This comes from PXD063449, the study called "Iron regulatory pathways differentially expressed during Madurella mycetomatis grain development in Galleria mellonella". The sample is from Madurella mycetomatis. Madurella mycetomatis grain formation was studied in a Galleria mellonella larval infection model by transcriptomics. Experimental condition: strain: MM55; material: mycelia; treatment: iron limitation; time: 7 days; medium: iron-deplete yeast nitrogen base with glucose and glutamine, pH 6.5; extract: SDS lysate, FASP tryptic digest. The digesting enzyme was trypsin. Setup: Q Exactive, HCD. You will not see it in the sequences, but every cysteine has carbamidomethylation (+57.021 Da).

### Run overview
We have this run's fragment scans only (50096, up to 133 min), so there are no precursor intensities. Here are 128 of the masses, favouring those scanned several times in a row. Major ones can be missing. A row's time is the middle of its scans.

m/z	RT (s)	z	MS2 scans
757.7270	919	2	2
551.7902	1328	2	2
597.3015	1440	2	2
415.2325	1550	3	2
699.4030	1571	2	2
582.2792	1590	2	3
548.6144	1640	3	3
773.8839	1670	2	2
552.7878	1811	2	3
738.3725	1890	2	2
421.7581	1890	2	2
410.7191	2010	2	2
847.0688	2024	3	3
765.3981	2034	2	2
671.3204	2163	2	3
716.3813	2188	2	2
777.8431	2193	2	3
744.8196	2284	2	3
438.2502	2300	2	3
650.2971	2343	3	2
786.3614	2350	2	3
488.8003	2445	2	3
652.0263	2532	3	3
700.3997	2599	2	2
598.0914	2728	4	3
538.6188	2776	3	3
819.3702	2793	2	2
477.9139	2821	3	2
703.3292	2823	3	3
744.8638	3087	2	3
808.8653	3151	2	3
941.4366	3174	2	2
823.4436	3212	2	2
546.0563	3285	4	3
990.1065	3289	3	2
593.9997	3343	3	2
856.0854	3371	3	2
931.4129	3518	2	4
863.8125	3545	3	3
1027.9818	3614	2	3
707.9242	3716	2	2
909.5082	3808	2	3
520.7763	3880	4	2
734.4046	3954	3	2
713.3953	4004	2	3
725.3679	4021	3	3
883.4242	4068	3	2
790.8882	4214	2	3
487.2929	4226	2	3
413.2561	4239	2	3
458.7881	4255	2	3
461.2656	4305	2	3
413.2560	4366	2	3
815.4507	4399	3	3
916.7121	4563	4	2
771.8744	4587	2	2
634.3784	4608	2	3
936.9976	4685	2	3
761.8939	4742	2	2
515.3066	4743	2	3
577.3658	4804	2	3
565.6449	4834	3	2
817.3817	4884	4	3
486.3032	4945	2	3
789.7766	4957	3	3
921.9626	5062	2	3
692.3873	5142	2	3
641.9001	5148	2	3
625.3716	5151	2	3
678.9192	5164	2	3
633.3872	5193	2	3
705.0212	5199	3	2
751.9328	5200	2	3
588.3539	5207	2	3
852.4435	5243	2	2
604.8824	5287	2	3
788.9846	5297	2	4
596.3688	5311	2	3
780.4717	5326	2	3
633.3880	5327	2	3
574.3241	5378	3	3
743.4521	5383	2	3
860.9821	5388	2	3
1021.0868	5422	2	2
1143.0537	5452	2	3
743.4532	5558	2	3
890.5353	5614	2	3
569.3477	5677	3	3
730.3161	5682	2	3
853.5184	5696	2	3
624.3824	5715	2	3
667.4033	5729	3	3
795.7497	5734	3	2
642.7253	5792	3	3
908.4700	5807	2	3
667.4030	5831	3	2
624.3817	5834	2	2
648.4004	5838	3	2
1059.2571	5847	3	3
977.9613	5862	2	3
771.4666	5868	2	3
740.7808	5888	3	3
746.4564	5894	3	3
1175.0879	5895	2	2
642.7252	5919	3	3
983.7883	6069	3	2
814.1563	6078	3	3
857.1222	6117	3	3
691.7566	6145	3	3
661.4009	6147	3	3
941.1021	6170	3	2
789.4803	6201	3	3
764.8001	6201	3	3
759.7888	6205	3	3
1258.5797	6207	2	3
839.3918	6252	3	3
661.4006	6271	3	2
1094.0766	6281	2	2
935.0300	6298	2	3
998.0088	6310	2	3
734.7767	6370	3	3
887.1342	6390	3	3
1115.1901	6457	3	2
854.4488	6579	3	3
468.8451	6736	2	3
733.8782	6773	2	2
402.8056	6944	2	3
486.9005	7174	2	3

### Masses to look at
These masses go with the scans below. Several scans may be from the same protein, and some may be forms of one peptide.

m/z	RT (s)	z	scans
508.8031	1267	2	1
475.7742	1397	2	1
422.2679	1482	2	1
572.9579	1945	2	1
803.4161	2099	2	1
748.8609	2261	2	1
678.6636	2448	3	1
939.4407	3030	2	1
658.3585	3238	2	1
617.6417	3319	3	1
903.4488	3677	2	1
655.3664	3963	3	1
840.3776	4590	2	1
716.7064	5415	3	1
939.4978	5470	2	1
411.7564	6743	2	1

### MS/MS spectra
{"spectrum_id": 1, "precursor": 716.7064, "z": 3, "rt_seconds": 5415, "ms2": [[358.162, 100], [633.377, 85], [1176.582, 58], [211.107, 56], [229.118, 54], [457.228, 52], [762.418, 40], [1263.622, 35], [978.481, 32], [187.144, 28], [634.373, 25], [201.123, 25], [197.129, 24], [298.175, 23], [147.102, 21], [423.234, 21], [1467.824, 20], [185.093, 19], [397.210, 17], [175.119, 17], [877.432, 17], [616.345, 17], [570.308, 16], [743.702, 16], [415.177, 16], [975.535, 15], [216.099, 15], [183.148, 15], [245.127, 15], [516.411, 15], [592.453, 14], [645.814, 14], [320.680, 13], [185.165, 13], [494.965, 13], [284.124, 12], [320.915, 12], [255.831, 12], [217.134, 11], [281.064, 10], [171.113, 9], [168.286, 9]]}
Peak annotations:
y1 +R: 175.119
y3 +FT: 423.234
y5 +PI: 633.377
y6 +E: 762.418
y7 +D: 877.432
y8 +T: 978.481
y10 +PT: 1176.582
y11 +S: 1263.622
b2 +(ac)-SV: 229.118
b3 +E: 358.162
b4 +V: 457.228
b5 +I: 570.308
y5-NH3: 616.345
b2-H2O: 211.107
a2: 201.123
int SP: 185.093
int ISP: 298.175
Putative peptide: (ac)-SVEVITTISPTTDEPIFTR
Estimated probability: 99%
From: aldehyde dehydrogenase (NAD(+)) (MMYC01_210280, A0A175VNT3)

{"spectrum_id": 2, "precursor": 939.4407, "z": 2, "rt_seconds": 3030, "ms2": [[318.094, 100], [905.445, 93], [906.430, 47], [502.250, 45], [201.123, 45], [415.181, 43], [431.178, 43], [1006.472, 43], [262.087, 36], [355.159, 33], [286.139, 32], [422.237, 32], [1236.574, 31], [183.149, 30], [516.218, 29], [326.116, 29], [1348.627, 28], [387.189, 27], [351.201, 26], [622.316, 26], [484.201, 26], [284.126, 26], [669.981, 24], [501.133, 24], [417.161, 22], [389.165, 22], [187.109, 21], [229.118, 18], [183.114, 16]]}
Peak annotations:
y3 +GFK: 351.201
y4 +A: 422.237
y6 +AE: 622.316
y9 +PGE: 905.445
y10 +T: 1006.472
y13 +LND: 1348.627
b2 +IS: 201.123
b4 +DD: 431.178
b2-H2O: 183.114
int SDD: 318.094
int PGEA: 355.159
int SDDV: 417.161
int PGEAE: 484.201
Putative peptide: ISDDVLNDTPGEAEAGFK
Estimated probability: 90%
From: aldehyde dehydrogenase (NAD(+)) (MMYC01_210280, A0A175VNT3)

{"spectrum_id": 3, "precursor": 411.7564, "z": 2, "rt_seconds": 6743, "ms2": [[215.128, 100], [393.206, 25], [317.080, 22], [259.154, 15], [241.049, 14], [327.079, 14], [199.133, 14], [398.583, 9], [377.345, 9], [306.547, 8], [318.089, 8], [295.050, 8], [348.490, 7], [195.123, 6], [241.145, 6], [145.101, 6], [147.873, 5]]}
Peak annotations: none made
Putative peptide: unassigned

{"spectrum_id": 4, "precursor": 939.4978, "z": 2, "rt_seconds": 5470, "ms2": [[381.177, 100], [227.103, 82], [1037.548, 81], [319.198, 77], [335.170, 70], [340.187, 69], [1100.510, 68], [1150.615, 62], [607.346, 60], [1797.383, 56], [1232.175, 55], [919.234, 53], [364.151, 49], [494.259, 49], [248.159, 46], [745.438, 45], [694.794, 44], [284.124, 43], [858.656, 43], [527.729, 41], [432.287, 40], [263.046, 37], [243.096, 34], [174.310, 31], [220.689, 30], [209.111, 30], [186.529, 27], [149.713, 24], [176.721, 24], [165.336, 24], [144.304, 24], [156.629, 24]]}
Peak annotations:
y2 +TK: 248.159
y3 +A: 319.198
y4 +I: 432.287
y7 +AEL: 745.438
y9 +EY: 1037.548
y10 +L: 1150.615
int GPE: 284.124
int PEL: 340.187
int EYA: 364.151
int PGPE: 381.177
int PGPEL: 494.259
int PGPELL: 607.346
Putative peptide: YAPGPELLEYAELIATK
Estimated probability: 90%
From: Pentalenolactone D synthase (MMYC01_204422, A0A175W4Z0)

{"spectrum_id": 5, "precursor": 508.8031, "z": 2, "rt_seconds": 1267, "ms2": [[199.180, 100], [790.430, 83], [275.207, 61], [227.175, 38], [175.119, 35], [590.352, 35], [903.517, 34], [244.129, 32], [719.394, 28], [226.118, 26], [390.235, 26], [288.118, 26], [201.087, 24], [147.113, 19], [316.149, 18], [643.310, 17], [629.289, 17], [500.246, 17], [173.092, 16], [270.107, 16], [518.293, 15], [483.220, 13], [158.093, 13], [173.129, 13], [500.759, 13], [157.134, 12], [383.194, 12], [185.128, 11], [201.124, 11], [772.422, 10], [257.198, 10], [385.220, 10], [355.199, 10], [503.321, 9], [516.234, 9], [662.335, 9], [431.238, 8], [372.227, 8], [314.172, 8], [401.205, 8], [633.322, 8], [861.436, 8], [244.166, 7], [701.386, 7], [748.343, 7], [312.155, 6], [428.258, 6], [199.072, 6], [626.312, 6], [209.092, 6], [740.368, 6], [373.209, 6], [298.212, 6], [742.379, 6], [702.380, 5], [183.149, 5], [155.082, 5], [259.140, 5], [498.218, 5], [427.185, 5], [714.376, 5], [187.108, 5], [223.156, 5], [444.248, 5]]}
Peak annotations: none made
Putative peptide: unknown

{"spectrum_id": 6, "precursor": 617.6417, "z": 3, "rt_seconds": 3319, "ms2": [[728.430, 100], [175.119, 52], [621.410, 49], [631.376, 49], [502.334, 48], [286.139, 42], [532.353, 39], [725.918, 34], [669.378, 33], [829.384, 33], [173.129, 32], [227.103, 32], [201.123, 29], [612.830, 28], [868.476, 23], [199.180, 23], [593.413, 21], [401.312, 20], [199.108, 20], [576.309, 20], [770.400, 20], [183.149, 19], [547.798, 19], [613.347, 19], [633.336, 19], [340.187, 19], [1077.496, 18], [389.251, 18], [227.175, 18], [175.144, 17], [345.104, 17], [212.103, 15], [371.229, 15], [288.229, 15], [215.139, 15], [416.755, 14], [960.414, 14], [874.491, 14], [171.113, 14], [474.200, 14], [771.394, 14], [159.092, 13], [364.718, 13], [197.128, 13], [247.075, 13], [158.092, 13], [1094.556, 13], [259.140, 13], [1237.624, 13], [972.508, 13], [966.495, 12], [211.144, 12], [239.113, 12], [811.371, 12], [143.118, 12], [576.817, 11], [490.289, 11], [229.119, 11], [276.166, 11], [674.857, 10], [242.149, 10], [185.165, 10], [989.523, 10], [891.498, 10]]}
Peak annotations:
y1 +R: 175.119
y2 +T: 276.166
y3 +I: 389.251
y4 +L: 502.334
y5 +E: 631.376
y6 +P: 728.430
y6++: 364.718
y7 +Y: 891.498
y11: 1237.624
b2 +SL: 201.123
b8: 829.384
y1-NH3: 158.092
y2-NH3: 259.140
b8-H2O: 811.371
a2: 173.129
int PEL: 340.187
Putative peptide: SLFEHTGGMYPELITR
Estimated probability: 99%
From: Uracil-regulated protein 1 (MMYC01_200708, A0A175WE00)

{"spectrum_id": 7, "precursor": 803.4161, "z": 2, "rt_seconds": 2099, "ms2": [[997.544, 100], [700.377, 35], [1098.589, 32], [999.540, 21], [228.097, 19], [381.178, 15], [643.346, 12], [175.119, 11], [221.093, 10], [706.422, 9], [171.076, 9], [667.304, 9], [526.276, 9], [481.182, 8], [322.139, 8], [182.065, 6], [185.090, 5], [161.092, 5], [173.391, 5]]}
Peak annotations:
y1 +R: 175.119
y7: 643.346
y8 +G: 700.377
y11 +PSI: 997.544
y12 +T: 1098.589
b2-H2O: 171.076
b3-H2O: 228.097
a2: 161.092
int PS: 185.090
int GY: 221.093
int TGY: 322.139
Putative peptide: STGYVTPSIGGGSPAVR
Estimated probability: 90%
From: Pentalenolactone D synthase (MMYC01_204422, A0A175W4Z0)

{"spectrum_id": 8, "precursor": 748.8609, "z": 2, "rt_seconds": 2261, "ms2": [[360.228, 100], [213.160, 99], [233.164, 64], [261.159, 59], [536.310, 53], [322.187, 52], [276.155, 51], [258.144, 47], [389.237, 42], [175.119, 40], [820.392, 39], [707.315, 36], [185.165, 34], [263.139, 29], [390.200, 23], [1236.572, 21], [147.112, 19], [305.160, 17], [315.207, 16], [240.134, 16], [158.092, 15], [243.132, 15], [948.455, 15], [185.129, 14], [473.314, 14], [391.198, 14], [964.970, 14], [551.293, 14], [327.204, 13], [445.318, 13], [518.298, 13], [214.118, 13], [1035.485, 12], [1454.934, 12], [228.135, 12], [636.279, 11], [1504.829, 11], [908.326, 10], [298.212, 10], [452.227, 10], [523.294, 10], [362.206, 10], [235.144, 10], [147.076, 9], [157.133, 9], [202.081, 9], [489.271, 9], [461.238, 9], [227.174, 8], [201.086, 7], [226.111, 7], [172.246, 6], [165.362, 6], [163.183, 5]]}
Peak annotations:
y1 +R: 175.119
y6: 636.279
y7 +A: 707.315
y8 +L: 820.392
y9 +Q: 948.455
y10 +S: 1035.485
y12 +SN: 1236.572
b2 +FL: 261.159
y1-NH3: 158.092
a2: 233.164
Putative peptide: FLSNSQLASAGMDR
Estimated probability: 99%
From: Ribosome biogenesis protein YTM1 (YTM1, A0A175VNU1)

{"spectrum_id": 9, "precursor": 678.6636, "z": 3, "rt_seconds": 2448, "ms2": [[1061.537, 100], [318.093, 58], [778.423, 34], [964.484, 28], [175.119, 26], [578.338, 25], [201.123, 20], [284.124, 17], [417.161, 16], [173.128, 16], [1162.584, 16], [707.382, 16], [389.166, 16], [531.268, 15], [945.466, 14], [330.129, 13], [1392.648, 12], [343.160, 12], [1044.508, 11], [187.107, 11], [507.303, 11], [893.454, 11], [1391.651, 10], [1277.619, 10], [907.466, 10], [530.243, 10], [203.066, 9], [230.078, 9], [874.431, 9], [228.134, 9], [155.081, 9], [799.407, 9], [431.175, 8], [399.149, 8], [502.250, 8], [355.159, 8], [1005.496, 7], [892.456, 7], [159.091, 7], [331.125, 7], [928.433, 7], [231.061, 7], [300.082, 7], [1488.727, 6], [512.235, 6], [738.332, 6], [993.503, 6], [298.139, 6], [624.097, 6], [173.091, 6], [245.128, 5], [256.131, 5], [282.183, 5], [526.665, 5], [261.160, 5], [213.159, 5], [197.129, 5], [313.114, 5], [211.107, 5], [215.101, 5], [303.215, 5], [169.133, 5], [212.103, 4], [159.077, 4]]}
Relative to scan 2, the neutral mass is about 156.10 Da heavier. Recurring here: that scan's b2 and b4. Moved by the same mass: that scan's y3 to 507.303 (y4 here), y4 to 578.338 (y5 here), y6 to 778.423 (y7 here), y9 to 1061.537 (y10 here), y10 to 1162.584 (y11 here).
Peak annotations:
y1 +R: 175.119
y2 +K: 303.215
y4 +GF: 507.303
y5 +A: 578.338
y6 +E: 707.382
y7 +A: 778.423
y8 +E: 907.466
y9 +G: 964.484
y10 +P: 1061.537
y10++: 531.268
y11 +T: 1162.584
y12 +D: 1277.619
y13 +N: 1391.651
b2 +IS: 201.123
b4 +DD: 431.175
b5 +V: 530.243
y10-NH3: 1044.508
b3-H2O: 298.139
b5-H2O: 512.235
a2: 173.128
a5: 502.250
int PG: 155.081
int DV-CO: 187.107
int SD: 203.066
int VL: 213.159
int DV: 215.101
int LN: 228.134
int ND: 230.078
int DD: 231.061
int TPG: 256.131
int PGE: 284.124
int SDD-H2O: 300.082
int NDT-H2O: 313.114
int SDD: 318.093
int DDV: 330.129
int NDT: 331.125
int LND: 343.160
int PGEA: 355.159
int SDDV: 417.161
y13 M+1: 1392.648
Putative peptide: ISDDVLNDTPGEAEAGFKR
Estimated probability: 99%
From: aldehyde dehydrogenase (NAD(+)) (MMYC01_210280, A0A175VNT3)

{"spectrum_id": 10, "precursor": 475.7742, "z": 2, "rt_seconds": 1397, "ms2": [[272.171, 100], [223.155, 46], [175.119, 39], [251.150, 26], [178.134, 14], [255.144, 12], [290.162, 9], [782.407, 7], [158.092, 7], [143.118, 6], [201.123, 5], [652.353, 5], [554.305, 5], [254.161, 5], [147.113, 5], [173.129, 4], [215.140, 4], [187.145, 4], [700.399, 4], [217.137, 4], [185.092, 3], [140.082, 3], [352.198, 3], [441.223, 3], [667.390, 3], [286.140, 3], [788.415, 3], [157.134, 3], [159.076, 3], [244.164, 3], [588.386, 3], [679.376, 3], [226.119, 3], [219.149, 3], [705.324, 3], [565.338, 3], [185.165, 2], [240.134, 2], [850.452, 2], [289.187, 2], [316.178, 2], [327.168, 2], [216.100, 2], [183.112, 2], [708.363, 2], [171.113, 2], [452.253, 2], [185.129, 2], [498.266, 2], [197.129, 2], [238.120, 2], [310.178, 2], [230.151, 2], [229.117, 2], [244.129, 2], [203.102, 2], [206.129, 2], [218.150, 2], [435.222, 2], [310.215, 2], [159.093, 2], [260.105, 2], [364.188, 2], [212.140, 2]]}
Peak annotations:
y1 +R: 175.119
y2 +P: 272.171
y6: 700.399
b2 +HI: 251.150
b3 +T: 352.198
b6 +LVD: 679.376
y1-NH3: 158.092
y2-H2O: 254.161
y2-NH3: 255.144
a2: 223.155
int IT-CO: 187.145
int IT-H2O: 197.129
int IT: 215.140
Putative peptide: HITLVDPR
Estimated probability: 90%
From: Ribosome biogenesis protein YTM1 (YTM1, A0A175VNU1)

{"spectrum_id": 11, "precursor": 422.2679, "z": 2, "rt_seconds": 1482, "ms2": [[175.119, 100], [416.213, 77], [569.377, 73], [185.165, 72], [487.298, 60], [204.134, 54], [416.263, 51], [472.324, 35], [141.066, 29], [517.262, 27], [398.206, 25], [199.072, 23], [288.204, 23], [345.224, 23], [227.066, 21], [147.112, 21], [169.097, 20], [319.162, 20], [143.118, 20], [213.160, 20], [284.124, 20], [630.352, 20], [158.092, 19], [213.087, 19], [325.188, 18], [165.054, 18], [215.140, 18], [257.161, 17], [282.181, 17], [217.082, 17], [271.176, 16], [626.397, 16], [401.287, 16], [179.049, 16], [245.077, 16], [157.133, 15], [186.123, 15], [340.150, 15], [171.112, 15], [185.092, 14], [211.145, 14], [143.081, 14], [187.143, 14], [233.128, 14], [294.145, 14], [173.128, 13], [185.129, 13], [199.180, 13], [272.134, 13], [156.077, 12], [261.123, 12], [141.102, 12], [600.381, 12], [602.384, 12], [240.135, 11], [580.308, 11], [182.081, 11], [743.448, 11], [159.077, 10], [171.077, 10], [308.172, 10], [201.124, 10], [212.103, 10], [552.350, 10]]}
Peak annotations: none made
Putative peptide: unidentified

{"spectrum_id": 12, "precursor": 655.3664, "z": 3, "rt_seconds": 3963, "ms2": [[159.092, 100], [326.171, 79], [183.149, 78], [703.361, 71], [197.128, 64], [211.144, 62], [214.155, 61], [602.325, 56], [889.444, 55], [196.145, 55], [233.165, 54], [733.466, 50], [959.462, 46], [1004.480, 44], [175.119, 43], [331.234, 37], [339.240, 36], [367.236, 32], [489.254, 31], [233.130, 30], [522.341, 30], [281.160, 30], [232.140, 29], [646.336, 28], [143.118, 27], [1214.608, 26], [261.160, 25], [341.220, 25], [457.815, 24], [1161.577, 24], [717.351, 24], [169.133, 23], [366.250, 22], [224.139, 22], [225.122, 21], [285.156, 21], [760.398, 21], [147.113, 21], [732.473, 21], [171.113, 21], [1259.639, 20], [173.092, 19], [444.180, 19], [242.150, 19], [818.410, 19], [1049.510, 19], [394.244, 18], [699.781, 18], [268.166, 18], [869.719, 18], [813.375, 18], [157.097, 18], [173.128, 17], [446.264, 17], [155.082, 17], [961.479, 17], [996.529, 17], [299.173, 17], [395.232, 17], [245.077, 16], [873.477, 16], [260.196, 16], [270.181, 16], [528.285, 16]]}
Peak annotations:
y1 +K: 147.113
y2 +L: 260.196
y3 +A: 331.234
y4 +D: 446.264
y6 +AE: 646.336
y7 +G: 703.361
y8 +W: 889.444
y9 +D: 1004.480
y11 +PL: 1214.608
b2 +QI: 242.150
b3 +G: 299.173
b2-H2O: 224.139
b2-NH3: 225.122
b3-H2O: 281.160
b4-H2O: 394.244
b4-NH3: 395.232
b5-H2O: 522.341
b7-H2O: 732.473
b7-NH3: 733.466
b7-NH3++: 367.236
a2: 214.155
int PLD: 326.171
int IKP: 339.240
immonium W: 159.092
Putative peptide: QIGIKPLPLDWGAEDALK
Estimated probability: 99%
From: Uracil-regulated protein 1 (MMYC01_200708, A0A175WE00)

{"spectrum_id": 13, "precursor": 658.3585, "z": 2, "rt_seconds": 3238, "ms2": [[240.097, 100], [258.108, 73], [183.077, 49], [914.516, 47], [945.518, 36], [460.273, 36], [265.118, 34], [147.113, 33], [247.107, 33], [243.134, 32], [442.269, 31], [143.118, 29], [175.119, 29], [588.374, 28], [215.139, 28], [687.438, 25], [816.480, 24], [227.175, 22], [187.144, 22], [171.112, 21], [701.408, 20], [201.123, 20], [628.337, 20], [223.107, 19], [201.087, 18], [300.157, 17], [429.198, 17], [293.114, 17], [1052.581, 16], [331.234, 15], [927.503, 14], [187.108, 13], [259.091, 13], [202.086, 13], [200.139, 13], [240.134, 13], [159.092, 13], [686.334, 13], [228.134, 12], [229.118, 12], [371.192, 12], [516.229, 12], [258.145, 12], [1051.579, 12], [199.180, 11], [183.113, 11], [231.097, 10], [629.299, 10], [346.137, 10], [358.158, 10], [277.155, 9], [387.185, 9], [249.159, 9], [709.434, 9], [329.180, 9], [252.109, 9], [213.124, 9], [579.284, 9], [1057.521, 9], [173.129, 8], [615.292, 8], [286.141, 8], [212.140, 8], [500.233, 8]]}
Peak annotations:
y1 +K: 147.113
y3 +AL: 331.234
y4 +E: 460.273
y5 +K: 588.374
y6 +V: 687.438
y7 +E: 816.480
y8 +E: 945.518
b2 +(ac)-AS: 201.087
b3 +G: 258.108
b4 +L: 371.192
b5 +E: 500.233
y4-H2O: 442.269
y8-H2O: 927.503
b2-H2O: 183.077
b3-H2O: 240.097
int SGL-H2O: 240.134
int SGL: 258.145
int GLE: 300.157
int KEA: 329.180
int EEV: 358.158
int SGLE: 387.185
int GLEE: 429.198
Putative peptide: (ac)-ASGLEEVKEALK
Estimated probability: 99%
From: Uracil-regulated protein 1 (MMYC01_200708, A0A175WE00)

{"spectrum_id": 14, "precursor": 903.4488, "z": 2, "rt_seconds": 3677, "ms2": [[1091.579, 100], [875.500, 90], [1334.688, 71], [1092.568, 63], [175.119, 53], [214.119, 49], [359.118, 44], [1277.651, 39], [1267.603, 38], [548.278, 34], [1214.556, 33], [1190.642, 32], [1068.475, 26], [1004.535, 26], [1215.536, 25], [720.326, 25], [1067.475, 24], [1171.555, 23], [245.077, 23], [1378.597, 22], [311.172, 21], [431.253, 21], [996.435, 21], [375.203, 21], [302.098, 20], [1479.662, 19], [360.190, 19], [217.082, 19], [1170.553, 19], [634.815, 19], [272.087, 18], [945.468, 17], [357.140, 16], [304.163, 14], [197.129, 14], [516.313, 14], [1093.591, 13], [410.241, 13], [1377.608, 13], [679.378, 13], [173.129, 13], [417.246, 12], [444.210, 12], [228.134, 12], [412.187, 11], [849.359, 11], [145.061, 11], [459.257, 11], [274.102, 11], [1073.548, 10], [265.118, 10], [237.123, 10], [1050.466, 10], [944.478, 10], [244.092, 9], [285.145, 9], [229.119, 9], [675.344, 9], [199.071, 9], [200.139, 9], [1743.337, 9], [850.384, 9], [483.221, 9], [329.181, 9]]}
Peak annotations:
y1 +R: 175.119
y2 +E: 304.163
y3 +I: 417.246
y4 +V: 516.313
y5 +Y: 679.378
y7 +PV: 875.500
y8 +E: 1004.535
y9 +S: 1091.579
y10 +V: 1190.642
y12 +GS: 1334.688
b2 +DE: 245.077
b3 +G: 302.098
b4 +G: 359.118
y9-H2O: 1073.548
a2: 217.082
a3: 274.102
int GS: 145.061
int PV: 197.129
int GGL: 228.134
int EGG: 244.092
int PVY: 360.190
int PVYV: 459.257
Putative peptide: DEGGLGSVSEPVYVIER
Estimated probability: 99%
From: Ribosome biogenesis protein YTM1 (YTM1, A0A175VNU1)

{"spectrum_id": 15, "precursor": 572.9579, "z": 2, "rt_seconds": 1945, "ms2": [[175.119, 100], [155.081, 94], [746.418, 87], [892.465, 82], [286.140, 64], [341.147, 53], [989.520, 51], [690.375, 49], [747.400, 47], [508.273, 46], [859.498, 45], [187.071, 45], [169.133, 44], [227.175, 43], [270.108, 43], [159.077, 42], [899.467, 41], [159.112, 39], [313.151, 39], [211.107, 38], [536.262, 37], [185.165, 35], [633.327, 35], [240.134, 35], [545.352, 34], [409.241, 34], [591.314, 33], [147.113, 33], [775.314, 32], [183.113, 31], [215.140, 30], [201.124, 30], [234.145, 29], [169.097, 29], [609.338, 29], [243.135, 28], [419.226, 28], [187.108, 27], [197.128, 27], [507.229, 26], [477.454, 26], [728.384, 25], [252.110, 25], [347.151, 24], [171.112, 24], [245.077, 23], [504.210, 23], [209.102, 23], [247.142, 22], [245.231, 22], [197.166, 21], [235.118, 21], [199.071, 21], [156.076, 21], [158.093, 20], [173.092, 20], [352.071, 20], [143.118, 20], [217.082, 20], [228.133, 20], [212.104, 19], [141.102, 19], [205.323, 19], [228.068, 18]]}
Peak annotations: none made
Putative peptide: not identified

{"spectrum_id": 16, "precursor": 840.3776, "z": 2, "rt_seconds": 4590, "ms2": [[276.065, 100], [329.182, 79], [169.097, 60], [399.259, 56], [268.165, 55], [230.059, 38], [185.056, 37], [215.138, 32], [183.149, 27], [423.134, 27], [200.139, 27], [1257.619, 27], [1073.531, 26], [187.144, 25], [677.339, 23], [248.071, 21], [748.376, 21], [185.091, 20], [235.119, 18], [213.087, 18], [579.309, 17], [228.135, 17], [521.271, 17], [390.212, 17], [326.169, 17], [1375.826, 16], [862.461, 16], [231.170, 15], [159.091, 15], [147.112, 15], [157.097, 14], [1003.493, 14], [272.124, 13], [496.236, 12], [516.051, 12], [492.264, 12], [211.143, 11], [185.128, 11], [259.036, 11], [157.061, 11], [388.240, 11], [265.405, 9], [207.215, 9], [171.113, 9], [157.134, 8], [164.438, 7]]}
Peak annotations:
y1 +K: 147.112
y3 +GW: 390.212
y5 +WT: 677.339
y6 +A: 748.376
y9 +PDL: 1073.531
y11 +PS: 1257.619
b2 +CD: 276.065
b3 +F: 423.134
a2: 248.071
int PDL: 326.169
immonium W: 159.091
Putative peptide: CDFPSPDLAWTGWK
Estimated probability: 99%
From: aldehyde dehydrogenase (NAD(+)) (MMYC01_210280, A0A175VNT3)

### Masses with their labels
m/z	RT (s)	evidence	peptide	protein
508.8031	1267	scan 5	unlabelled	-
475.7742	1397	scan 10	HITLVDPR	YTM1
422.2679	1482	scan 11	unlabelled	-
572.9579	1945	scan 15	unlabelled	-
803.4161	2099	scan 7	STGYVTPSIGGGSPAVR	Pentalenolactone D synthase (A0A175W4Z0)
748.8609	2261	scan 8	FLSNSQLASAGMDR	YTM1
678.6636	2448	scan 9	ISDDVLNDTPGEAEAGFKR	aldehyde dehydrogenase (NAD(+)) (A0A175VNT3)
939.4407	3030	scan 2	ISDDVLNDTPGEAEAGFK	aldehyde dehydrogenase (NAD(+)) (A0A175VNT3)
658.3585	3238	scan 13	(ac)-ASGLEEVKEALK	Uracil-regulated protein 1 (A0A175WE00)
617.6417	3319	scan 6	SLFEHTGGMYPELITR	Uracil-regulated protein 1 (A0A175WE00)
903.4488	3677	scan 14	DEGGLGSVSEPVYVIER	YTM1
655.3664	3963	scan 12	QIGIKPLPLDWGAEDALK	Uracil-regulated protein 1 (A0A175WE00)
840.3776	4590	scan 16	CDFPSPDLAWTGWK	aldehyde dehydrogenase (NAD(+)) (A0A175VNT3)
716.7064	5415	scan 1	(ac)-SVEVITTISPTTDEPIFTR	aldehyde dehydrogenase (NAD(+)) (A0A175VNT3)
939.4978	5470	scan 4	YAPGPELLEYAELIATK	Pentalenolactone D synthase (A0A175W4Z0)
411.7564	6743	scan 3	unlabelled	-

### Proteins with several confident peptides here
- Scans 1, 2, 9 and 16: 4 peptides of aldehyde dehydrogenase (NAD(+)) (MMYC01_210280, A0A175VNT3). These scans cover residues 2-20, 100-118 and 425-438 of its 467 residues.
- Scans 4 and 7: 2 peptides of Pentalenolactone D synthase (MMYC01_204422, A0A175W4Z0). These scans cover residues 157-173 and 478-494 of its 660 residues.
- Scans 6, 12 and 13: 3 peptides of Uracil-regulated protein 1 (MMYC01_200708, A0A175WE00). These scans cover residues 2-13, 105-122 and 301-316 of its 524 residues.
- Scans 8, 10 and 14: 3 peptides of Ribosome biogenesis protein YTM1 (YTM1, A0A175VNU1). These scans cover residues 178-191, 359-366 and 420-436 of its 483 residues.